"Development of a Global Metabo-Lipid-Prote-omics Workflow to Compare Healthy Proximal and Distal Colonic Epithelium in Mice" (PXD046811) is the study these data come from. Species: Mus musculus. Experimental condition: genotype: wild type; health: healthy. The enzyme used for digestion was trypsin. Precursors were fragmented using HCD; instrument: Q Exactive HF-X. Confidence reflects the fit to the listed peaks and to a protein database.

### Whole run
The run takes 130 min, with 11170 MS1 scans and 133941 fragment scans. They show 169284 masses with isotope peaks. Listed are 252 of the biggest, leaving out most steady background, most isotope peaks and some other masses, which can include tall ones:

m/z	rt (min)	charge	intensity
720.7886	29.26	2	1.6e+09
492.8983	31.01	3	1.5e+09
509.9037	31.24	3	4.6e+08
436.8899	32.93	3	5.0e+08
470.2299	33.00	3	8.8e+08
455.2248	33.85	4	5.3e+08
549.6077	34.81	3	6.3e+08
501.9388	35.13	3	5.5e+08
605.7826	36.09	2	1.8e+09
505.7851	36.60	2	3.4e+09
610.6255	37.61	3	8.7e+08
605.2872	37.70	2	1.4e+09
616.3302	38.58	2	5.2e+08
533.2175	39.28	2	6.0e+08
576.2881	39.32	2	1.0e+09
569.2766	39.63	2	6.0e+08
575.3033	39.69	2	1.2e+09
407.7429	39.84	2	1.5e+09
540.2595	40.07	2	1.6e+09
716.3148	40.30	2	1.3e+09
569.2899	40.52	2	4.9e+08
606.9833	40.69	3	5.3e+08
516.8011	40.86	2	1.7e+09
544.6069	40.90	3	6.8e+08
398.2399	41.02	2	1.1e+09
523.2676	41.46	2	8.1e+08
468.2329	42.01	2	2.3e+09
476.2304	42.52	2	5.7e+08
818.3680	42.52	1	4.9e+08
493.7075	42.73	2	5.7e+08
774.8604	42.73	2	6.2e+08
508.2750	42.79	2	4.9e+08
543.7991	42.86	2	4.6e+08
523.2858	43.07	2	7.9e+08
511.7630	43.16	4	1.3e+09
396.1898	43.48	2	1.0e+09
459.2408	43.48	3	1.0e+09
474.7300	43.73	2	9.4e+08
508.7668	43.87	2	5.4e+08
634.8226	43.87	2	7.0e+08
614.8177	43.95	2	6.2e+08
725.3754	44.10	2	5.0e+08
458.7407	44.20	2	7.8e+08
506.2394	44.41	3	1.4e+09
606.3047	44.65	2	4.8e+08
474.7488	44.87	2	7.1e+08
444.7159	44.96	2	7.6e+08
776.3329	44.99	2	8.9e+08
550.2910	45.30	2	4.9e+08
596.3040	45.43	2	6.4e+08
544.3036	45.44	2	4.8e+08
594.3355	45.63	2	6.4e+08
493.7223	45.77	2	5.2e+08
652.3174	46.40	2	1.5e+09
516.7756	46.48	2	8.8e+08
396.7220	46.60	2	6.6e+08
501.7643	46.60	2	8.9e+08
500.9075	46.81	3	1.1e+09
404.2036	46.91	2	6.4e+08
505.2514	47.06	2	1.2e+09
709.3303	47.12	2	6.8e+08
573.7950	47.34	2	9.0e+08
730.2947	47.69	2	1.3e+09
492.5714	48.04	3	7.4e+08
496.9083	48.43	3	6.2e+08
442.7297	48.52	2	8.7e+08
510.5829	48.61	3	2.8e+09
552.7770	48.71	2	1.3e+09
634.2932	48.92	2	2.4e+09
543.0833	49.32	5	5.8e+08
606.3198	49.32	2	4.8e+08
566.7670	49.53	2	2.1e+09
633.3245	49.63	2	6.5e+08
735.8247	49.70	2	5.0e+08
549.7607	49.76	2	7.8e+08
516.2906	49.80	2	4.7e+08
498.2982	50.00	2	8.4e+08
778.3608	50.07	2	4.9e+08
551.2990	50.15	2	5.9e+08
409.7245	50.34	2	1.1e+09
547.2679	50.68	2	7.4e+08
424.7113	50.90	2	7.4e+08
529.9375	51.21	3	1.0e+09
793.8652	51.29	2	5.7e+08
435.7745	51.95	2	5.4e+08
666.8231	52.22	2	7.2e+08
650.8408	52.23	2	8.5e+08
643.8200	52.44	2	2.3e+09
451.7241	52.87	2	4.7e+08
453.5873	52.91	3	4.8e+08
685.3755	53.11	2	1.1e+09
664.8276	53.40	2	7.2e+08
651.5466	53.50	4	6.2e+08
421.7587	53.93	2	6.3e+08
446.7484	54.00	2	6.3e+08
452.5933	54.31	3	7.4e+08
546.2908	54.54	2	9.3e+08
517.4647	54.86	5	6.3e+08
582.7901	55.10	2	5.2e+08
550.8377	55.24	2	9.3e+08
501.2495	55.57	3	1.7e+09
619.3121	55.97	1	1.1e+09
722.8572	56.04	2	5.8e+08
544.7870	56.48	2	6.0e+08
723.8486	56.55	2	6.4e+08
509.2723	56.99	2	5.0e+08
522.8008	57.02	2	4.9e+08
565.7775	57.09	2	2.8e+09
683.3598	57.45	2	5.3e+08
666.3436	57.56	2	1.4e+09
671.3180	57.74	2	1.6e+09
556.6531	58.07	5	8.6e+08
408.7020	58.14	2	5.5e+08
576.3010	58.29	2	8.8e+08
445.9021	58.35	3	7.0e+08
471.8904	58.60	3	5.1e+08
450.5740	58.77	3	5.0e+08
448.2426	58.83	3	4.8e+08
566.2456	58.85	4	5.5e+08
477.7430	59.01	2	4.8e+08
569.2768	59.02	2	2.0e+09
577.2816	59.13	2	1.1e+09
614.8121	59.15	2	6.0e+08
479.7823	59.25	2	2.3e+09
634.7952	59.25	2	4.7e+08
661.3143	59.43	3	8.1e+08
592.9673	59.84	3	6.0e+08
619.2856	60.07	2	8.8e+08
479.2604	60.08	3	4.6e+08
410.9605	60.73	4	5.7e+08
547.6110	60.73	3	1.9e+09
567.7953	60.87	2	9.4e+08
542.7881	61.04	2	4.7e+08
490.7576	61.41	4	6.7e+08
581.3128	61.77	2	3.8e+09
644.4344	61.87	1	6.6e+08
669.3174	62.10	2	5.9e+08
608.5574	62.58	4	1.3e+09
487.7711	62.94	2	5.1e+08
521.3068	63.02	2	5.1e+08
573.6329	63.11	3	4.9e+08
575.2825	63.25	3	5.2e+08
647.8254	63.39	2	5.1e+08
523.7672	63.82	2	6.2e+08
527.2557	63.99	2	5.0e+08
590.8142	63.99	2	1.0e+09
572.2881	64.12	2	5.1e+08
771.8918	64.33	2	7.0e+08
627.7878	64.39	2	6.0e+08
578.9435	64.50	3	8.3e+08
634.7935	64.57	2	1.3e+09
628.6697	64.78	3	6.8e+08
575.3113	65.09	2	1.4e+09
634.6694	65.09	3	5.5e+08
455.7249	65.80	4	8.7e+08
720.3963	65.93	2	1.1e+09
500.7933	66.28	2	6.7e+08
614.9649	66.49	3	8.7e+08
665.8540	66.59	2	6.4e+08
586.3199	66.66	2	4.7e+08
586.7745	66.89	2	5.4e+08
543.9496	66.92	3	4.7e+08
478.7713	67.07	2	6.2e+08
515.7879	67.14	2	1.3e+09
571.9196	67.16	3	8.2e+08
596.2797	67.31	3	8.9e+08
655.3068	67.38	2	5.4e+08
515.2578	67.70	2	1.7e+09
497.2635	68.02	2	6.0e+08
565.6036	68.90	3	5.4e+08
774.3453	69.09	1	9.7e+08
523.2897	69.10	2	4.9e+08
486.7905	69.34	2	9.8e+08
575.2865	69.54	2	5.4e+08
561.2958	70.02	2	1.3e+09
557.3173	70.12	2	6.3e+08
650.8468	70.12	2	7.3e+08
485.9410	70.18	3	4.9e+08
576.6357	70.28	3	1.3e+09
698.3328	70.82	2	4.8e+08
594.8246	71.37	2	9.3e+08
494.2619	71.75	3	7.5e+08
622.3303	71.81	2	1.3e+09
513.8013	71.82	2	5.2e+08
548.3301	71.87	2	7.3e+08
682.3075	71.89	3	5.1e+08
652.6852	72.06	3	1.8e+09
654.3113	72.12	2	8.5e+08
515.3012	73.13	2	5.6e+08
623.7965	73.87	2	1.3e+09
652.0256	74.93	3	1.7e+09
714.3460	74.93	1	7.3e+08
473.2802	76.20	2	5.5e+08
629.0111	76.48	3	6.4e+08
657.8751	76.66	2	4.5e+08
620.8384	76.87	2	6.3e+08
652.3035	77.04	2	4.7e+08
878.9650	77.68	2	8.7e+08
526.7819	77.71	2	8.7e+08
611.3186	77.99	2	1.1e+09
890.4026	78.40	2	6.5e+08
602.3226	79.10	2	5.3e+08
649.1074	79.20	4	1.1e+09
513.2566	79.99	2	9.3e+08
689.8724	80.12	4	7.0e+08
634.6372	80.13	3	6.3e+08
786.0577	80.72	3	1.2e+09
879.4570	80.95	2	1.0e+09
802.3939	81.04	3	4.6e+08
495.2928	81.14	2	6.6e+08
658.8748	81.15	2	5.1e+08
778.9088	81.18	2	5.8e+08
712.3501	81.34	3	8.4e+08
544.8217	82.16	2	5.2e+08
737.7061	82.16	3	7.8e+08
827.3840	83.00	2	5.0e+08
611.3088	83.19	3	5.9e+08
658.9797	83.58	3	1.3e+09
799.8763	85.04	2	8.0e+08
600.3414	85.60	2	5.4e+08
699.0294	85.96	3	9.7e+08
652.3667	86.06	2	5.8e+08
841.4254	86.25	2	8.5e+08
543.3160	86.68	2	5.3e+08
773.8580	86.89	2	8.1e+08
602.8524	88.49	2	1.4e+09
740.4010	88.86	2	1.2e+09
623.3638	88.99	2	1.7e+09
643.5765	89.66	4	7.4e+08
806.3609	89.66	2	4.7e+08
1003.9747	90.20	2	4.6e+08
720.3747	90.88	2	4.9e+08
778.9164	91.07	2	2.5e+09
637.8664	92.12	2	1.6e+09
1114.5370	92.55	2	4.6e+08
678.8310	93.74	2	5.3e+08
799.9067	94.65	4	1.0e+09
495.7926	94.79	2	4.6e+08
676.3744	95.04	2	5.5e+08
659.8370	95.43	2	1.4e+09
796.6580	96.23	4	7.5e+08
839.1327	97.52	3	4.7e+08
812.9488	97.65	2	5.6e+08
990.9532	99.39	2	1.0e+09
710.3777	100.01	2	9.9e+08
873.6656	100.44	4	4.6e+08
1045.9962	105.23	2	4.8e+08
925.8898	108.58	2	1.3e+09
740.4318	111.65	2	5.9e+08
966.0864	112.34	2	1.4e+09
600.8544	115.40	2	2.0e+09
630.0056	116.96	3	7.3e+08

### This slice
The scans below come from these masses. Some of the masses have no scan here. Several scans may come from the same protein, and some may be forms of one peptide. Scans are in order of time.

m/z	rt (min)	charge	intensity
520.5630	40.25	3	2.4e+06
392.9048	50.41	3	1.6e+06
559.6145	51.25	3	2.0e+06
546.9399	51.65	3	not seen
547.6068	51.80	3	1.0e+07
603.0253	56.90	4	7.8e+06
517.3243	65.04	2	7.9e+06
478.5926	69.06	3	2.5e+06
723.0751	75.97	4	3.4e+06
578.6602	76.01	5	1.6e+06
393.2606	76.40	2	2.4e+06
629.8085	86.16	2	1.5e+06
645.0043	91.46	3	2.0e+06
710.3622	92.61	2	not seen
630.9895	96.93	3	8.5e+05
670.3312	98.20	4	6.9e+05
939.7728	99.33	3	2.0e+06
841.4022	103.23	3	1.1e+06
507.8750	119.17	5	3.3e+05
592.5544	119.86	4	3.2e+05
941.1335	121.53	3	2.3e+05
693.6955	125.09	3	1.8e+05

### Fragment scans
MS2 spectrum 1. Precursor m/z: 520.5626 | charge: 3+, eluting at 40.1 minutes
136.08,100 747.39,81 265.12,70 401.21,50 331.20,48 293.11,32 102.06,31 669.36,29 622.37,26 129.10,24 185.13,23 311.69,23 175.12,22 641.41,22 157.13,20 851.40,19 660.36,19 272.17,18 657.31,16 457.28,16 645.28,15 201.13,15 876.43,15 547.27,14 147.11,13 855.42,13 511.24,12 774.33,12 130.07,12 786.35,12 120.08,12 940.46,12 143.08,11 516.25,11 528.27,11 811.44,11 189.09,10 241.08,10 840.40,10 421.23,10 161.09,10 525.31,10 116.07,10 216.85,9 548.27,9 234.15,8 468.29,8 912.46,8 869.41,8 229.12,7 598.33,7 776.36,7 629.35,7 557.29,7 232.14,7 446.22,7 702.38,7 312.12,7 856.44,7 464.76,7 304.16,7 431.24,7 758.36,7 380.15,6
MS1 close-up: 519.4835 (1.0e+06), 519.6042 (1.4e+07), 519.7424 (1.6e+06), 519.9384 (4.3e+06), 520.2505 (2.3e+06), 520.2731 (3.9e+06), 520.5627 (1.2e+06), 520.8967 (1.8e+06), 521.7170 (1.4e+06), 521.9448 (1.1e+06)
Ranking: {"QRGWEEEEDPER": 0.99}
Protein: U4/U6.U5 tri-snRNP-associated protein 1 (Sart1, Q9Z315)
Ions assigned:
- y3, 401.21
- E immonium, 102.06
- y1, 175.12
- b5, 657.31
- y5, 645.28
- b4-NH3, 511.24
- y6, 774.33
- b6, 786.35
- y4, 516.25
- b4, 528.27
- y2, 304.16
- a6, 758.36
Looks chimeric with: YESLTDPSK (2+), giving y1 147.11, y2 234.15, b2 293.11, y3 331.20, b3 380.15, y4 446.22, y5 547.27, y7 747.39, y8 876.43

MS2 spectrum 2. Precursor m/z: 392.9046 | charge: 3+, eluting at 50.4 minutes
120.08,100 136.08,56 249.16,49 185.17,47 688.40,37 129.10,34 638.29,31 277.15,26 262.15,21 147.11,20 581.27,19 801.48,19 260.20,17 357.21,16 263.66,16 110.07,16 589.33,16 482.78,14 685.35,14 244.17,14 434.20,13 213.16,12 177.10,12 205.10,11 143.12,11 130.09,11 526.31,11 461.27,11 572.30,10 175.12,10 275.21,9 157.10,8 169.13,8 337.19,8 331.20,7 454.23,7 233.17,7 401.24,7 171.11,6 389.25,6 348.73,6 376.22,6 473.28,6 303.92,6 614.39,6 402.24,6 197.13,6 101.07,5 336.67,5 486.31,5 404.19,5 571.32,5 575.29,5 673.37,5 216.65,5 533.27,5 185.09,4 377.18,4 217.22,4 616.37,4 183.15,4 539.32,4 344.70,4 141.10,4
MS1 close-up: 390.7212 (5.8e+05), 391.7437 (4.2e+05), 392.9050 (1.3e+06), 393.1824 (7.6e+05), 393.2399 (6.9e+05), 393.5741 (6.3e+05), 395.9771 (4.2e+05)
Ranking: {"VLYLVQGEKK": 0.99}
Protein: Dynactin subunit 4 (Dctn4, Q8CBY8)
Ions assigned:
- Y immonium, 136.08
- a2, 185.17
- y6, 688.40
- y1-H2O, 129.10
- y1, 147.11
- y7, 801.48
- y5, 589.33
- y8++, 482.78
- b2, 213.16
- y1-NH3, 130.09
- y4, 461.27
- y5-NH3, 572.30
- y2, 275.21
- y7++, 401.24
- b3, 376.22
- Q immonium, 101.07
- y5-H2O, 571.32
- y9++, 539.32
- y6++, 344.70

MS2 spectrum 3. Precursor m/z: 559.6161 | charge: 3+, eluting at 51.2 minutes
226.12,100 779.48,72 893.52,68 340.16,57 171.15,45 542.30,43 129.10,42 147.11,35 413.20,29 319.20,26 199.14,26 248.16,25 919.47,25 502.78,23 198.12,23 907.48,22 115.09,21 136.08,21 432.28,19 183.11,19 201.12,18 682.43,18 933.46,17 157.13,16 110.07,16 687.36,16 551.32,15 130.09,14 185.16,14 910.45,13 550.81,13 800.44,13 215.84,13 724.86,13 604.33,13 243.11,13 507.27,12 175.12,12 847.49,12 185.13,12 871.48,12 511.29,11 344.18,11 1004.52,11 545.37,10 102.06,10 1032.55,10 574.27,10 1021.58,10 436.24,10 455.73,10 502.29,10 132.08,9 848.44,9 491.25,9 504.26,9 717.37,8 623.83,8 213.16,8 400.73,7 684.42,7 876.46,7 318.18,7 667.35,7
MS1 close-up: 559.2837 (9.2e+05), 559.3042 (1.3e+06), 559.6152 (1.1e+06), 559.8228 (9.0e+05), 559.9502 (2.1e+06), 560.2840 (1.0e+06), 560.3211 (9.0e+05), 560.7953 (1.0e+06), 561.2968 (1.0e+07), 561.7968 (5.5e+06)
Ranking: {"EVDSGNDIYGNPIKR": 0.80}
Protein: Metalloproteinase inhibitor 2 (Timp2, P25785), if the peptide is right
Ions assigned:
- Y immonium, 136.08
- a2, 201.12
- y13++, 724.86
- y1, 175.12
- y7, 847.49
- a1, 102.06
- y11++, 623.83
- y6, 684.42
- y12++, 667.35

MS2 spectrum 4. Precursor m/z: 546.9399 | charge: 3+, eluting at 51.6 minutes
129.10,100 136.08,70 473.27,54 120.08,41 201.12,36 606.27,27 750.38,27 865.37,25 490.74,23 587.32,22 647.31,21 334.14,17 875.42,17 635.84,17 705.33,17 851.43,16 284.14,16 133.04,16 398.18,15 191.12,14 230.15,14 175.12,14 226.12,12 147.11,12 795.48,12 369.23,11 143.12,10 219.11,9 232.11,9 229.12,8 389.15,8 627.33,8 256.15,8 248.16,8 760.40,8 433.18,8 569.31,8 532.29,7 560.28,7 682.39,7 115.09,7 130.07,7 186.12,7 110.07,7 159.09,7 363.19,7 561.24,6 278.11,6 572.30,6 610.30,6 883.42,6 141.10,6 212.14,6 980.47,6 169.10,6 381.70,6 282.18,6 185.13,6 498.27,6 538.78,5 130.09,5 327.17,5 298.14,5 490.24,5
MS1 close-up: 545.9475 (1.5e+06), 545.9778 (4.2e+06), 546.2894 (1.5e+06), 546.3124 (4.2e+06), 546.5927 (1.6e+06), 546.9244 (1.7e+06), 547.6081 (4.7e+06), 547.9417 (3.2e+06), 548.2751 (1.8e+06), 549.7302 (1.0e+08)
Ranking: no reliable match

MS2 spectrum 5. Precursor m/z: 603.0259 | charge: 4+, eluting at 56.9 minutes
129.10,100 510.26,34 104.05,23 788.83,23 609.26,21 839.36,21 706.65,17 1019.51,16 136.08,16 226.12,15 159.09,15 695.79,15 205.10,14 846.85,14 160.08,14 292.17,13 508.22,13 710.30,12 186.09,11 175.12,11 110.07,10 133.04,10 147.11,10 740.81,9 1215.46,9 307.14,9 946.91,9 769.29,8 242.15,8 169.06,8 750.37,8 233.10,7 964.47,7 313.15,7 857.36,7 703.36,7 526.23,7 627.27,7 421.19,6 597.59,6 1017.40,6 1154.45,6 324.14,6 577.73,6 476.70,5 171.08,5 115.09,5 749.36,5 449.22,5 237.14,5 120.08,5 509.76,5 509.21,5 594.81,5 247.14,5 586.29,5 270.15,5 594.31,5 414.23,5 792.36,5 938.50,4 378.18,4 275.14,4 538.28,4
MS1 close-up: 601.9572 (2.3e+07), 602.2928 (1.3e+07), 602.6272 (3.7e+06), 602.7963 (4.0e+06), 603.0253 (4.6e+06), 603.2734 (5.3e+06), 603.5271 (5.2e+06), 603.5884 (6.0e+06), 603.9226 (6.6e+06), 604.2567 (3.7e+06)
Ranking: {"YKPQSLPDHKWEMC[Carbamidomethyl]TSMDR": 0.99}
Protein: Tissue alpha-L-fucosidase (Fuca1, Q99LJ1)
Ions assigned:
- M immonium, 104.05
- y17+++, 706.65
- Y immonium, 136.08
- W immonium, 159.09
- y13++, 846.85
- b2, 292.17
- y4, 508.22
- y1, 175.12
- H immonium, 110.07
- C(cam) immonium, 133.04
- y11++, 740.81
- y9, 1215.46
- y15++, 946.91
- y6, 769.29
- int PQS, 313.15
- y3, 421.19
- b2-NH3, 275.14
Looks chimeric with: MTWHVHC[Carbamidomethyl]FTC[Carbamidomethyl]AAC[Carbamidomethyl]K (3+), giving y1 147.11, b2 233.10, y2 307.14, y3 378.18, y4 449.22, y6 710.30, b6 792.36, y7 857.36, y8 1017.40, y9 1154.45

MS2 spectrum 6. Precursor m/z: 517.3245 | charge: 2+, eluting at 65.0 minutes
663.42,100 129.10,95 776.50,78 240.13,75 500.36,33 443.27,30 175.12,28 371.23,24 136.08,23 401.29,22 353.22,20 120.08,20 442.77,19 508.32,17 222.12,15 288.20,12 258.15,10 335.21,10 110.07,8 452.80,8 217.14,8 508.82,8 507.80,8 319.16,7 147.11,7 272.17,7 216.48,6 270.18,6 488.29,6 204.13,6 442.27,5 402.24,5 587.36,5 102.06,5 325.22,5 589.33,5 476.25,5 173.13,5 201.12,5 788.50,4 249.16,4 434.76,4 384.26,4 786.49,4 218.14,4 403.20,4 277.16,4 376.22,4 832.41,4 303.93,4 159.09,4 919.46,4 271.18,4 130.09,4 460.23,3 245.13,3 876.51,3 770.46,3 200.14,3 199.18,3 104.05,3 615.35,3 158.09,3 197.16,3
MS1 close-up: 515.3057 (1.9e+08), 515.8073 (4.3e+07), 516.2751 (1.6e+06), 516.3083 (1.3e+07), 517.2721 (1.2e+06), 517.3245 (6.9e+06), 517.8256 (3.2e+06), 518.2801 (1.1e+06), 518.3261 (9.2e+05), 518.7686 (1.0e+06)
Ranking: {"EKIYVLLR": 0.99}
Protein: Enhancer of rudimentary homolog (Erh, P84089)
Ions assigned:
- y5, 663.42
- y6, 776.50
- b2-H2O, 240.13
- y4, 500.36
- y1, 175.12
- b3, 371.23
- Y immonium, 136.08
- y3, 401.29
- b3-H2O, 353.22
- precursor-H2O++, 508.32
- y2, 288.20
- b2, 258.15
- y7++, 452.80
- a1, 102.06
- int IY-CO, 249.16
- y3-NH3, 384.26
- int IY, 277.16
- int IYV, 376.22
- y2-NH3, 271.18
- b5-H2O, 615.35
- y1-NH3, 158.09

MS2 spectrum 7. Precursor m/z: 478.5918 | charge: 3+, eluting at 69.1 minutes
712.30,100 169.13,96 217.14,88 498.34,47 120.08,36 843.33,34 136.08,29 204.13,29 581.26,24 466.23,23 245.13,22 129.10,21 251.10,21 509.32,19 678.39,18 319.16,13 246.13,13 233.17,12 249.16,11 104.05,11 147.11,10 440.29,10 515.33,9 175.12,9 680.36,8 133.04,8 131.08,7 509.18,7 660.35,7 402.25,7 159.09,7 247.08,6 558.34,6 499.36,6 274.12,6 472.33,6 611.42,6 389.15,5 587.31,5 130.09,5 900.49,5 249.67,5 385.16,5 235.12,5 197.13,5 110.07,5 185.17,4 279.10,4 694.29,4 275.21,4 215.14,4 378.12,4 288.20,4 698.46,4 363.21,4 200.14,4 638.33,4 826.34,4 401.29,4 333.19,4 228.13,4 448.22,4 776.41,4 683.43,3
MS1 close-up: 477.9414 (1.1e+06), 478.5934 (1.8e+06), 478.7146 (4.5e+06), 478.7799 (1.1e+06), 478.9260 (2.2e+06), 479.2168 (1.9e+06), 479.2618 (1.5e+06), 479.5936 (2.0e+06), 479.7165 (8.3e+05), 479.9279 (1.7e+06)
Ranking: {"FLC[Carbamidomethyl]LDYIPHKK": 0.90}
Protein: Caspase-8 (Casp8, O89110)
Ions assigned:
- F immonium, 120.08
- Y immonium, 136.08
- y1-H2O, 129.10
- y4, 509.32
- a2, 233.17
- y1, 147.11
- C(cam) immonium, 133.04
- y9++, 587.31
- y1-NH3, 130.09
- y7, 900.49
- H immonium, 110.07
- y2, 275.21
Looks chimeric with: LMMDFDGK (2+), giving y2 204.13, b2 245.13, y3 319.16, y4 466.23, y5 581.26, y6 712.30

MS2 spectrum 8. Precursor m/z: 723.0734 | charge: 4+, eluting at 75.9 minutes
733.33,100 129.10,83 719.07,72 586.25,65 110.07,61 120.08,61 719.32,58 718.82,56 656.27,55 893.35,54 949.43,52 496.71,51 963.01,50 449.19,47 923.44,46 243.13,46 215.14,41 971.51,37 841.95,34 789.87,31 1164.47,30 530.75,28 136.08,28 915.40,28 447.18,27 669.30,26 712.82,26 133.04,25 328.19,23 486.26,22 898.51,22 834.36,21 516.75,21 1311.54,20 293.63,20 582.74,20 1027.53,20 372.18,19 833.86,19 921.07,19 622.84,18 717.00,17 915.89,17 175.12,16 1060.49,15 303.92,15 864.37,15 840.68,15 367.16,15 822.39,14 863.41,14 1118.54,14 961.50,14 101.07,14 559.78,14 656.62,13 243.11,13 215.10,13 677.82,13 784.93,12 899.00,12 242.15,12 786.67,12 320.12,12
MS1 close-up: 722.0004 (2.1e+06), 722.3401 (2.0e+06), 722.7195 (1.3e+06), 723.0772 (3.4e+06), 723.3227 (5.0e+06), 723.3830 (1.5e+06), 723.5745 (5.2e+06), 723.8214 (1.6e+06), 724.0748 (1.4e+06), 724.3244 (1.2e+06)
Ranking: {"KGLAYC[Carbamidomethyl]ETHYNQLFGDVC[Carbamidomethyl]FHC[Carbamidomethyl]NR": 0.99}
Protein: LIM and senescent cell antigen-like-containing domain protein 1 (Lims1, Q99JW4)
Ions assigned:
- y5, 733.33
- precursor-NH3++++ iso1, 719.07
- y4, 586.25
- H immonium, 110.07
- F immonium, 120.08
- precursor-NH3++++ iso2, 719.32
- precursor-NH3++++, 718.82
- y10++, 656.27
- y6, 893.35
- b16++, 949.43
- y7++, 496.71
- y3, 449.19
- b8, 923.44
- b13++, 789.87
- y9, 1164.47
- b9++, 530.75
- Y immonium, 136.08
- y14++, 915.40
- y6++, 447.18
- b11++, 669.30
- y11++, 712.82
- C(cam) immonium, 133.04
- y13++ iso1, 834.36
- y10, 1311.54
- y4++, 293.63
- y9++, 582.74
- y13++, 833.86
- y22+++, 921.07
- y1, 175.12
- b9, 1060.49
- y20+++, 864.37
- y19+++, 840.68
- y5++, 367.16
- b7, 822.39
- b14++, 863.41
- Q immonium, 101.07
- int NQ, 243.11
- int DV, 215.10
- int QL, 242.15
- int FGD, 320.12

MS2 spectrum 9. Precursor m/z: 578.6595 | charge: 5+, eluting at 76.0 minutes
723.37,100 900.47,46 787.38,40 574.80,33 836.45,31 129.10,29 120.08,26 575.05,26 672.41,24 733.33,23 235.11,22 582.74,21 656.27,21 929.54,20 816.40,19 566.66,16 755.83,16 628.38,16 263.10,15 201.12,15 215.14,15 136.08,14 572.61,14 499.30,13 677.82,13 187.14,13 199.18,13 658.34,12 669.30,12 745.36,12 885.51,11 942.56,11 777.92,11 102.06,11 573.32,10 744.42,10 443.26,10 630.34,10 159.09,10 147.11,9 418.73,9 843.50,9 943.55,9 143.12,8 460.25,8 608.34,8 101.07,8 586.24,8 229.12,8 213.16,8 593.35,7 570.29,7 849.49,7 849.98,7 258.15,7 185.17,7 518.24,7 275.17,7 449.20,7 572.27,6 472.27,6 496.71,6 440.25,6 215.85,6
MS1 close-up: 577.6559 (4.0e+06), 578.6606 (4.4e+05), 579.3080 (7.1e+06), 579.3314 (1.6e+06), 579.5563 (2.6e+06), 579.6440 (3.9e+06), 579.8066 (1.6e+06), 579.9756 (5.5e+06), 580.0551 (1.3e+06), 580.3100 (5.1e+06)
Same neutral mass as scan 8, at another charge and at about the same time. Recurring here: scan 8's b11++, y3, y4, y5, y7++, y9++ and y10++.
Ranking: {"KGLAYC[Carbamidomethyl]ETHYNQLFGDVC[Carbamidomethyl]FHC[Carbamidomethyl]NR": 0.90}
Protein: LIM and senescent cell antigen-like-containing domain protein 1 (Lims1, Q99JW4)
Ions assigned:
- F immonium, 120.08
- precursor-H2O^5, 575.05
- y5, 733.33
- y9++, 582.74
- y10++, 656.27
- Y immonium, 136.08
- b11++, 669.30
- E immonium, 102.06
- Q immonium, 101.07
- y4, 586.24
- y12+++, 518.24
- y3, 449.20
- y7++, 496.71

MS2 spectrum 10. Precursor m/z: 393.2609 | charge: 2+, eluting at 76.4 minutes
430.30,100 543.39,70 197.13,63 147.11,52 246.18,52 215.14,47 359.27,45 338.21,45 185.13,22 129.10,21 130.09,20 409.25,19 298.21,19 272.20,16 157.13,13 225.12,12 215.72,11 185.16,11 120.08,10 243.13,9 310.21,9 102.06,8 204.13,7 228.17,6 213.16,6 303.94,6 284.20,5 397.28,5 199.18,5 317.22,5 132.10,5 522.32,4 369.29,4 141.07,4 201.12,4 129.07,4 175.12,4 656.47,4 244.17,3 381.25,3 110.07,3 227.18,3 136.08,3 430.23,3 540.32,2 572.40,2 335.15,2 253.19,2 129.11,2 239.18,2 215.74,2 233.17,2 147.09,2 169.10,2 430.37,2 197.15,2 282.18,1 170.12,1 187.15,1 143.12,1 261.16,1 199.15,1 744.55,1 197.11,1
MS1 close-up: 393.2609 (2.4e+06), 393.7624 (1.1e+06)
Ranking: {"ELLALVK": 0.95}
Protein: CDK5 regulatory subunit-associated protein 3 (Cdk5rap3, Q99LM2)
Ions assigned:
- y4, 430.30
- y5, 543.39
- y1, 147.11
- y2, 246.18
- a2, 215.14
- y3, 359.27
- b3-H2O, 338.21
- int LA, 185.13
- y1-H2O, 129.10
- y1-NH3, 130.09
- b4-H2O, 409.25
- int LLA, 298.21
- y5++, 272.20
- int LA-CO, 157.13
- b2-H2O, 225.12
- int LV-CO, 185.16
- b2, 243.13
- a1, 102.06
- y2-H2O, 228.17
- int LV, 213.16
- int ALV, 284.20
- int LALV, 397.28
- int LL-CO, 199.18
- y6, 656.47
- int LL, 227.18

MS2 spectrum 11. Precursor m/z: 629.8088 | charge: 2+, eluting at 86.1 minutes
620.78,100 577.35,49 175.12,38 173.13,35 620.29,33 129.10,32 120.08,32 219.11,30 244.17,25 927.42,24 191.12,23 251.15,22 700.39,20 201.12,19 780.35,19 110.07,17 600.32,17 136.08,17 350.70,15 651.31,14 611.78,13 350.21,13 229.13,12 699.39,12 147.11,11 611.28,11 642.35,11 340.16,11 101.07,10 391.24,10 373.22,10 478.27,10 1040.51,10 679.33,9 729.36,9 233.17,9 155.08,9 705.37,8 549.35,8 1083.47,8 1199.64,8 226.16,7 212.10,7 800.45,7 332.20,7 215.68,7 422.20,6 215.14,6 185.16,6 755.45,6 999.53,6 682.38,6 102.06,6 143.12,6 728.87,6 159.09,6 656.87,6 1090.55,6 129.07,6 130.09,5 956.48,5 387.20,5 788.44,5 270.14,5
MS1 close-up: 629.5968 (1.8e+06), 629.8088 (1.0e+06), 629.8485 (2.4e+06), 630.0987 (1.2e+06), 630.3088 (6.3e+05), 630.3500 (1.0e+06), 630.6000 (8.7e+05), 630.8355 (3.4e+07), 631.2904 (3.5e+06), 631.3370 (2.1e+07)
Ranking: {"AFLFEYDTPR": 0.99}
Protein: a variant or close relative of P2X purinoceptor 4 (P2rx4, Q9JJX6)
Ions assigned:
- y1, 175.12
- F immonium, 120.08
- b2, 219.11
- y7, 927.42
- a2, 191.12
- y6, 780.35
- Y immonium, 136.08
- y5, 651.31
- y3, 373.22
- y8, 1040.51
- b3, 332.20
- E immonium, 102.06
Looks chimeric with: LHVVGAPGGQSLSLSLDDLHKFPK (4+), giving y1 147.11, y2 244.17, b2 251.15, y3 391.24, b6 577.35, b9 788.44, y8 999.53, y10 1199.64

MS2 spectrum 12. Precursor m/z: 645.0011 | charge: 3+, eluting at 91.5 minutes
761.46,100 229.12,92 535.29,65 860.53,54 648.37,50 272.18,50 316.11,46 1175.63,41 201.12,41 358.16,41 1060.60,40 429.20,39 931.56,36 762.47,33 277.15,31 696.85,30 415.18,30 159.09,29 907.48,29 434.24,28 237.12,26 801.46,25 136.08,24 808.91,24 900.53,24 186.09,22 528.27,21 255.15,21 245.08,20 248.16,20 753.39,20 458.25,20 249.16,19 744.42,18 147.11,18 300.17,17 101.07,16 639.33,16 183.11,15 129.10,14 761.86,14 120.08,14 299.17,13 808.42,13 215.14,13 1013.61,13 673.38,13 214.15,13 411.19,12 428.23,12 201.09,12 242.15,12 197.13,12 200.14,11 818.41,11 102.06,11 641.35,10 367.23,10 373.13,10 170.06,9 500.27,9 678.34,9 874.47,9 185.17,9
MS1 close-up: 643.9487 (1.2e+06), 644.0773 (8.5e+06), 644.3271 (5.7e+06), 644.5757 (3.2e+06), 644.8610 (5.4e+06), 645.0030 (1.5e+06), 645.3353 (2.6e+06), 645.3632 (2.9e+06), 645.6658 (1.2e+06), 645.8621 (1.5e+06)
Ranking: {"WLQIN[Deamidated]GEAIYASKPWR": 0.98}
Protein: Tissue alpha-L-fucosidase (Fuca1, Q99LJ1)
Ions assigned:
- a2, 272.18
- y12++, 696.85
- W immonium, 159.09
- y7, 907.48
- Y immonium, 136.08
- y14-NH3++, 808.91
- y13++, 753.39
- y3, 458.25
- y6, 744.42
- b2, 300.17
- Q immonium, 101.07
- y11++, 639.33
- y14-H2O++, 808.42
- y5, 673.38
- b3, 428.23
- E immonium, 102.06

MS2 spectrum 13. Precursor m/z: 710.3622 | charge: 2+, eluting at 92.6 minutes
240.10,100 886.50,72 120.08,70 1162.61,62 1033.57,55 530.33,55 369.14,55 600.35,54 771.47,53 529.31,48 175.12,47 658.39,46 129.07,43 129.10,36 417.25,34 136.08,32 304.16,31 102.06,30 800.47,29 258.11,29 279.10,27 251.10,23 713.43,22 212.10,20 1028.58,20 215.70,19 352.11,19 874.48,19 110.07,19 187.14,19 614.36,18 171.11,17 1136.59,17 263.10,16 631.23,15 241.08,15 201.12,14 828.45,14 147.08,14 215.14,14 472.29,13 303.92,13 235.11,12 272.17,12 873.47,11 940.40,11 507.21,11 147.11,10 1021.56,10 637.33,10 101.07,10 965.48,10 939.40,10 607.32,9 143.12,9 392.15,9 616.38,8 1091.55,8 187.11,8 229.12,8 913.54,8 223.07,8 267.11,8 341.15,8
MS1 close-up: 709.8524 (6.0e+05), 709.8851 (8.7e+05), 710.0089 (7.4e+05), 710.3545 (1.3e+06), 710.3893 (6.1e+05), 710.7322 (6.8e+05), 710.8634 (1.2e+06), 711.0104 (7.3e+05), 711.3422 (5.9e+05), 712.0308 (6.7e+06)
Ranking: {"EQEFDLQLLER": 0.99}
Protein: Isoform 2 of Pleckstrin homology domain-containing family A member 7 (Plekha7, Q3UIL6-2) (or a close relative)
Ions assigned:
- b2-H2O, 240.10
- y7, 886.50
- F immonium, 120.08
- y9, 1162.61
- y8, 1033.57
- y4, 530.33
- b3-H2O, 369.14
- y6, 771.47
- y1, 175.12
- y5, 658.39
- y3, 417.25
- y2, 304.16
- a1, 102.06
- b2, 258.11
- int FD, 263.10
- b5-H2O, 631.23
- int DL-CO, 201.12
- int FD-CO, 235.11
- Q immonium, 101.07
- int EFD, 392.15
- int DL, 229.12
Looks chimeric with: EHINLGC[Carbamidomethyl]DVDFDIAGPSIR (3+), giving b2 267.11, y4 472.29, y5 529.31, y6 600.35, b5 607.32, y7 713.43, y8 828.45, b8 939.40

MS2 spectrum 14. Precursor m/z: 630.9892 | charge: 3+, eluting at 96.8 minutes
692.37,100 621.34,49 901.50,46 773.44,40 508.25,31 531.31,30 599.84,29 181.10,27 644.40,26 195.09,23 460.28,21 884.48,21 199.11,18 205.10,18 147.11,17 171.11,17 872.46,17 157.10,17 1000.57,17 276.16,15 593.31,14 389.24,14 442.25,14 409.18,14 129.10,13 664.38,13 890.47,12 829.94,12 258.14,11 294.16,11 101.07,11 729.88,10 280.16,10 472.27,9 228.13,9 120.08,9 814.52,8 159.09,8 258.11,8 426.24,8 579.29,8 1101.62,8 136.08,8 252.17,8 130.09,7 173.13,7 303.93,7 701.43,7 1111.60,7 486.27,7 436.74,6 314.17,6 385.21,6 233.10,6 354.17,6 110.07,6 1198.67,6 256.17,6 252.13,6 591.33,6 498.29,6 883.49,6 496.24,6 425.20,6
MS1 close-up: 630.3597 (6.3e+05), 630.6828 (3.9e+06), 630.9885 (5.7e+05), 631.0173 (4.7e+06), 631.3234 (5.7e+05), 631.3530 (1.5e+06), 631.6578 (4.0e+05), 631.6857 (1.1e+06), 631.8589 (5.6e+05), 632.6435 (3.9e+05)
Ranking: {"TMSLWSWVNRPGELSK": 0.90}
Protein: Myotubularin-related protein 9 (Mtmr9, Q9Z2D0)
Ions assigned:
- a2, 205.10
- y1, 147.11
- y1-H2O, 129.10
- y14++, 829.94
- y5-H2O++, 258.14
- y12++, 729.88
- W immonium, 159.09
- y1-NH3, 130.09
- b2, 233.10
Looks chimeric with: GHVDVLAPTVQELAALEK (3+), giving b2 195.09, y2 276.16, b3 294.16, y3 389.24, b4 409.18, y4 460.28, b5 508.25, y5 531.31, b6 621.34, y6 644.40, b7 692.37, y7 773.44, b9 890.47, y8 901.50, y9 1000.57, y10 1101.62, y11 1198.67

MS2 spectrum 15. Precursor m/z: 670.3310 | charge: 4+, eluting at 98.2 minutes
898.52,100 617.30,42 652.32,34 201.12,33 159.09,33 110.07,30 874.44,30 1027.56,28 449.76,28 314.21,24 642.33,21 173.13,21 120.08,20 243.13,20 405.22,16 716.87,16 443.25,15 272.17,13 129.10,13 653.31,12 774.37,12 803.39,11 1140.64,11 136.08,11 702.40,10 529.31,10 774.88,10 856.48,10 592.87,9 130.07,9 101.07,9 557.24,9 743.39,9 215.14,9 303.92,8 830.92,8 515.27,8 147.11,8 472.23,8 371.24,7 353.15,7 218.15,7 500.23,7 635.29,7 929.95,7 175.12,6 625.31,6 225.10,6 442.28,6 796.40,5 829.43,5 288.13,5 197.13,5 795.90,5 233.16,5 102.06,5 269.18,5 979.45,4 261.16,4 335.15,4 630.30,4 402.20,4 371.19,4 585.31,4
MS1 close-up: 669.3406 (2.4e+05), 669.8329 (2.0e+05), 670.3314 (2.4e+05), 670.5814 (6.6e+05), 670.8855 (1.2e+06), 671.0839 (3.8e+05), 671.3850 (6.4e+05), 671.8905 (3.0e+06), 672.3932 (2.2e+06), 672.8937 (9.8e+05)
Ranking: {"RFTPDWQSLDSRPLPSWFDEAK": 0.90}
Protein: Tissue alpha-L-fucosidase (Fuca1, Q99LJ1)
Ions assigned:
- b5, 617.30
- y2-NH3, 201.12
- W immonium, 159.09
- y15++, 874.44
- F immonium, 120.08
- b3, 405.22
- y12++, 716.87
- y1-H2O, 129.10
- b6, 803.39
- Q immonium, 101.07
- y14++, 830.92
- y1, 147.11
- y2, 218.15
- y16-NH3++, 929.95
- E immonium, 102.06
- y8, 979.45
- b6++, 402.20
Looks chimeric with: SLIEPVSMIVPR (2+), giving y1 175.12, y2 272.17, b3 314.21, y3 371.24, b4 443.25, y6 702.40, y8 898.52, y9 1027.56, y10 1140.64

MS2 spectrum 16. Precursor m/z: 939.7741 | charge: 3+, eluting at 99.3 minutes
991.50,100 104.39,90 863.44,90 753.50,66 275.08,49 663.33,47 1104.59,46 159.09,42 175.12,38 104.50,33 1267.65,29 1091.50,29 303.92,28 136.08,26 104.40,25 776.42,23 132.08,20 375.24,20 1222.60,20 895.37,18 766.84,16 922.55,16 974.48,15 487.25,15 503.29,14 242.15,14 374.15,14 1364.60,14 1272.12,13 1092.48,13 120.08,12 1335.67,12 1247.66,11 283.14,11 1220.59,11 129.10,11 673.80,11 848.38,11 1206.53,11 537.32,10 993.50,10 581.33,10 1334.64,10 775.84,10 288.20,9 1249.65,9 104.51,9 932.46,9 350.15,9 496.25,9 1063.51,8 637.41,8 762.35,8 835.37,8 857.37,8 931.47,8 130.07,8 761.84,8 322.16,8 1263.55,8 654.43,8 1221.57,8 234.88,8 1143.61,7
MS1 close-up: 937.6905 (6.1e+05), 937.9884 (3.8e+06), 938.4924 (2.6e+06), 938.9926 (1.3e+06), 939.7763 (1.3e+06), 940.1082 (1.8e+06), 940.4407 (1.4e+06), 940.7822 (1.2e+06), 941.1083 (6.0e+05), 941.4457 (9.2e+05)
Ranking: {"NC[Carbamidomethyl]VSYRDPVN[Deamidated]GTWYIQSLC[Carbamidomethyl]QSLR": 0.95}
Protein: Caspase-8 (Casp8, O89110)
Ions assigned:
- y8, 991.50
- y7, 863.44
- b2, 275.08
- y5, 663.33
- y9, 1104.59
- W immonium, 159.09
- y1, 175.12
- y10, 1267.65
- b9, 1091.50
- Y immonium, 136.08
- y3, 375.24
- b7, 895.37
- b13-H2O++, 766.84
- y8-NH3, 974.48
- y8-H2O++, 487.25
- y4, 503.29
- int IQ, 242.15
- b3, 374.15
- b12, 1364.60
- y21++, 1272.12
- b12-H2O++, 673.80
- b10, 1206.53
- b13++, 775.84
- y2, 288.20
- int WY, 350.15
- y8++, 496.25
- b14++, 857.37
- int WY-CO, 322.16
- b11, 1263.55

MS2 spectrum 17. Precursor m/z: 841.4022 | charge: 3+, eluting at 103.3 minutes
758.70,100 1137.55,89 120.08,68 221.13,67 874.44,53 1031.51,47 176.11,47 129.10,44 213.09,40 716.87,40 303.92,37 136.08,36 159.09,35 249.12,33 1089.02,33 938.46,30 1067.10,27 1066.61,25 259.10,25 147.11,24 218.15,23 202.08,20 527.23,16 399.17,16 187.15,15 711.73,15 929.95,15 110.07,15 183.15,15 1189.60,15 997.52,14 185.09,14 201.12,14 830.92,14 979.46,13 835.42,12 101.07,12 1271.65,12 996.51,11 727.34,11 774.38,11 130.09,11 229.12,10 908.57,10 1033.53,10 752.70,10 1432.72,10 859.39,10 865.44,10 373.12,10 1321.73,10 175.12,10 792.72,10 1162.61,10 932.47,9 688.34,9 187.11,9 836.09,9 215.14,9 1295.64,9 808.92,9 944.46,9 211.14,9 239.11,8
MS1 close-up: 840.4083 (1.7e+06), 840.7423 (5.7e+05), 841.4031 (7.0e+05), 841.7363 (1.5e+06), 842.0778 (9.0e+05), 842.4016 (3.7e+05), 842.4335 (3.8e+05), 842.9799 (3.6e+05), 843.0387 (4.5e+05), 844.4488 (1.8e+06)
Compared with scan 15, this peptide measures about 156.11 Da lighter. The peaks in common include scan 15's y1, y2, y8, y12++, y14++ and y15++.
Ranking: {"FTPDWQSLDSRPLPSWFDEAK": 0.99}
Protein: Tissue alpha-L-fucosidase (Fuca1, Q99LJ1)
Ions assigned:
- y19+++, 758.70
- y19++, 1137.55
- F immonium, 120.08
- a2, 221.13
- y15++, 874.44
- y17++, 1031.51
- y1-H2O, 129.10
- int PD, 213.09
- y12++, 716.87
- W immonium, 159.09
- b2, 249.12
- y18++, 1089.02
- y16++, 938.46
- y1, 147.11
- y2, 218.15
- int PDWQ, 527.23
- int PDW, 399.17
- y16-NH3++, 929.95
- int PL-CO, 183.15
- y10, 1189.60
- int PS, 185.09
- y2-NH3, 201.12
- y14++, 830.92
- y8, 979.46
- Q immonium, 101.07
- int PDWQSL, 727.34
- y13++, 774.38
- y1-NH3, 130.09
- int LD, 229.12
- y12, 1432.72
- y15-H2O++, 865.44
- int PL, 211.14

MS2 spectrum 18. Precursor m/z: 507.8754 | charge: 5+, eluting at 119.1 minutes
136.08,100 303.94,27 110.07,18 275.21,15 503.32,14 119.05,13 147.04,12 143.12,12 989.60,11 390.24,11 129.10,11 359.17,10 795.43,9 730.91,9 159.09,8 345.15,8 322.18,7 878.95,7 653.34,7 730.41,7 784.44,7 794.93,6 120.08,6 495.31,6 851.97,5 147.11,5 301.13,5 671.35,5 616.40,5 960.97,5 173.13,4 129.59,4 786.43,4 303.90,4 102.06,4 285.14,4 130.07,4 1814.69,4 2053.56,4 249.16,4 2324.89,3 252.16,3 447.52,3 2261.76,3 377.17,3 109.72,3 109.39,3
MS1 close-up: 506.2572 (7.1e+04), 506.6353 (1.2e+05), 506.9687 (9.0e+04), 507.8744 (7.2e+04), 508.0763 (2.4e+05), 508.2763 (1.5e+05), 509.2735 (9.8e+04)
Ranking: {"YGLYHSLLEWFHPLYLLDKK": 0.90}
Protein: Tissue alpha-L-fucosidase (Fuca1, Q99LJ1)
Ions assigned:
- Y immonium, 136.08
- H immonium, 110.07
- y2, 275.21
- y4, 503.32
- y8, 989.60
- y3, 390.24
- y1-H2O, 129.10
- y12++ iso1, 795.43
- y11++ iso1, 730.91
- W immonium, 159.09
- b14++, 878.95
- y11++, 730.41
- y12++, 794.93
- F immonium, 120.08
- y8++, 495.31
- y1, 147.11
- int YH, 301.13
- y5, 616.40
- y2-NH3++, 129.59
- E immonium, 102.06
- int FH, 285.14
- y4++, 252.16

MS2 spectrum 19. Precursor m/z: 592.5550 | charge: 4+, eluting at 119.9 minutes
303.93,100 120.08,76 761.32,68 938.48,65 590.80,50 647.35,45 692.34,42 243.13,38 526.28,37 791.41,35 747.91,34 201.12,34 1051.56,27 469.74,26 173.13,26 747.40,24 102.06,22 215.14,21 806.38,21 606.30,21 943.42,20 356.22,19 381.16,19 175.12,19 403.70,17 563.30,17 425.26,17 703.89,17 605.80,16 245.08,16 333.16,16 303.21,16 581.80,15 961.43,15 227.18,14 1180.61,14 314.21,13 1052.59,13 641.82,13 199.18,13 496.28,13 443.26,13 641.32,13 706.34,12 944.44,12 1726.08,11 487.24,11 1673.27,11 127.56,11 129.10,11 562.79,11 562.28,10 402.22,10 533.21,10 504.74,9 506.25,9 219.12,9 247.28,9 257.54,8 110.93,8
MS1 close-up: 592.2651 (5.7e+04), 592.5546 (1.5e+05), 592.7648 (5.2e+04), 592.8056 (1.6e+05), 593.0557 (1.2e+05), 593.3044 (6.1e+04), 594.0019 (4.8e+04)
Ranking: {"C[Carbamidomethyl]KLEDDLSLLEIFVEMEKR": 0.99}
Protein: Caspase-8 (Casp8, O89110)
Ions assigned:
- F immonium, 120.08
- b6, 761.32
- y7, 938.48
- y9++, 590.80
- y10++, 647.35
- y5, 692.34
- int LE, 243.13
- y8++, 526.28
- y6, 791.41
- y12++ iso1, 747.91
- int LS, 201.12
- y8, 1051.56
- y7++, 469.74
- int LS-CO, 173.13
- y12++, 747.40
- E immonium, 102.06
- int LE-CO, 215.14
- b8-H2O, 943.42
- int LLE, 356.22
- b6++, 381.16
- y1, 175.12
- y4, 563.30
- y11++, 703.89
- int ED, 245.08
- y2, 303.21
- y9-H2O++, 581.80
- b8, 961.43
- int LL, 227.18
- y9, 1180.61
- int LSL, 314.21
- int LL-CO, 199.18
- b3, 402.22

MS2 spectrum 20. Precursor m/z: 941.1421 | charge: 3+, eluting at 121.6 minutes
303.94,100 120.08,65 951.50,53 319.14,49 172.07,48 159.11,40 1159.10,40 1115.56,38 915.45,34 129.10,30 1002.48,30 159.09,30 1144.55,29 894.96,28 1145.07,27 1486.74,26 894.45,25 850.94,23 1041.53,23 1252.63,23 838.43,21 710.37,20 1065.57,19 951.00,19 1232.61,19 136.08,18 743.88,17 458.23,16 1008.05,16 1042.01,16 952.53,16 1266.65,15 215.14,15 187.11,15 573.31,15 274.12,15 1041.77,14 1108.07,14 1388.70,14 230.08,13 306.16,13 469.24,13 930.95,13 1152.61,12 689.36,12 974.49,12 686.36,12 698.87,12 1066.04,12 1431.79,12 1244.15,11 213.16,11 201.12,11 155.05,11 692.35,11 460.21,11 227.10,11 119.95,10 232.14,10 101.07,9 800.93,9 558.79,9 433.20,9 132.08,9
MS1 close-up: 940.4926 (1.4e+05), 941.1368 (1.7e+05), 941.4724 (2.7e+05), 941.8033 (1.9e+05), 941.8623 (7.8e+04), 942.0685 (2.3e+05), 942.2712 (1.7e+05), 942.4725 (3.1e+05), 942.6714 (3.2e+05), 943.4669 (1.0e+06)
Ranking: {"GNFWSTDILSTIGYDSIIQHLNNGR": 0.90}
Protein: Proline-serine-threonine phosphatase-interacting protein 2 (Pstpip2, Q99M15)
Ions assigned:
- F immonium, 120.08
- y8, 951.50
- b3, 319.14
- b2, 172.07
- y21++, 1159.10
- y20++, 1115.56
- W immonium, 159.09
- y13, 1486.74
- y16++, 894.45
- y15++, 850.94
- y7, 838.43
- y6, 710.37
- y17++, 951.00
- Y immonium, 136.08
- y13++, 743.88
- y11, 1266.65
- int TI, 215.14
- y5, 573.31
- int WS, 274.12
- int LS, 201.12
- b2-NH3, 155.05
- y2, 232.14
- Q immonium, 101.07

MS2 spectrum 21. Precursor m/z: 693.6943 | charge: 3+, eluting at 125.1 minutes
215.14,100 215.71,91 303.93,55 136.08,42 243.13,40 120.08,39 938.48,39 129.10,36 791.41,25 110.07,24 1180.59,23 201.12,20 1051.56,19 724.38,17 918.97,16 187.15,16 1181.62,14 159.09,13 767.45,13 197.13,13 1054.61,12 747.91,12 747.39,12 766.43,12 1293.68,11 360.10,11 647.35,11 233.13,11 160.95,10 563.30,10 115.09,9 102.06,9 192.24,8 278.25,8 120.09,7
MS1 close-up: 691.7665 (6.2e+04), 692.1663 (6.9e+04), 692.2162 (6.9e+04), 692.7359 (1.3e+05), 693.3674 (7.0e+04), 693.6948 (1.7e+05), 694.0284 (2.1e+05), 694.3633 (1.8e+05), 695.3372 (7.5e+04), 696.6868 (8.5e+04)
Against scan 19, the neutral mass is about 288.13 Da lighter. Recurring here: scan 19's y4, y6, y7, y8, y9, y10++ and y12++.
Ranking: {"LEDDLSLLEIFVEMEKR": 0.99}
Protein: Caspase-8 (Casp8, O89110)
Ions assigned:
- a2, 215.14
- b2, 243.13
- F immonium, 120.08
- y7, 938.48
- y6, 791.41
- y9, 1180.59
- int LS, 201.12
- y8, 1051.56
- y15++, 918.97
- y12++, 747.39
- y10, 1293.68
- int EDD, 360.10
- y10++, 647.35
- y4, 563.30
- E immonium, 102.06

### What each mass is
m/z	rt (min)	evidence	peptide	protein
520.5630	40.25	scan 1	QRGWEEEEDPER	Sart1
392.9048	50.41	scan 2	VLYLVQGEKK	Dctn4
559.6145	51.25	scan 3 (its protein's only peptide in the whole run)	EVDSGNDIYGNPIKR (uncertain)	Timp2, if the peptide is right (rests on one peptide)
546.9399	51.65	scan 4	not assigned	-
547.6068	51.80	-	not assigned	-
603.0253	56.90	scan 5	YKPQSLPDHKWEMC[Carbamidomethyl]TSMDR	Fuca1
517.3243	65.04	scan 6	EKIYVLLR	Erh
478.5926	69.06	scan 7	FLC[Carbamidomethyl]LDYIPHKK	Casp8
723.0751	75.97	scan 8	KGLAYC[Carbamidomethyl]ETHYNQLFGDVC[Carbamidomethyl]FHC[Carbamidomethyl]NR	Lims1
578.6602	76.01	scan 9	KGLAYC[Carbamidomethyl]ETHYNQLFGDVC[Carbamidomethyl]FHC[Carbamidomethyl]NR	Lims1
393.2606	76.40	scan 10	ELLALVK	Cdk5rap3
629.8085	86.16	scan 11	AFLFEYDTPR	a variant or close relative of P2rx4
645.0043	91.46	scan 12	WLQIN[Deamidated]GEAIYASKPWR	Fuca1
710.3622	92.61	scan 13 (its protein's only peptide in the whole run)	EQEFDLQLLER	Plekha7 (or a close relative) (rests on one peptide)
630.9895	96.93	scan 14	TMSLWSWVNRPGELSK	Mtmr9
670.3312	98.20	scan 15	RFTPDWQSLDSRPLPSWFDEAK	Fuca1
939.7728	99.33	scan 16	NC[Carbamidomethyl]VSYRDPVN[Deamidated]GTWYIQSLC[Carbamidomethyl]QSLR	Casp8
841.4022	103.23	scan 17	FTPDWQSLDSRPLPSWFDEAK	Fuca1
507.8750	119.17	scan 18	YGLYHSLLEWFHPLYLLDKK	Fuca1
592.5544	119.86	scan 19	C[Carbamidomethyl]KLEDDLSLLEIFVEMEKR	Casp8
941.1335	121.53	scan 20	GNFWSTDILSTIGYDSIIQHLNNGR	Pstpip2
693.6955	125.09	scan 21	LEDDLSLLEIFVEMEKR	Casp8

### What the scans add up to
- Scans 5, 12, 15, 17 and 18: 5 peptides of Tissue alpha-L-fucosidase (Fuca1, Q99LJ1). These scans cover residues 22-43, 165-184, 269-287 and 347-362 of its 452 residues.
- Scans 7, 16, 19 and 21: 4 peptides of Caspase-8 (Casp8, O89110). These scans cover residues 24-34, 131-149 and 410-432 of its 480 residues.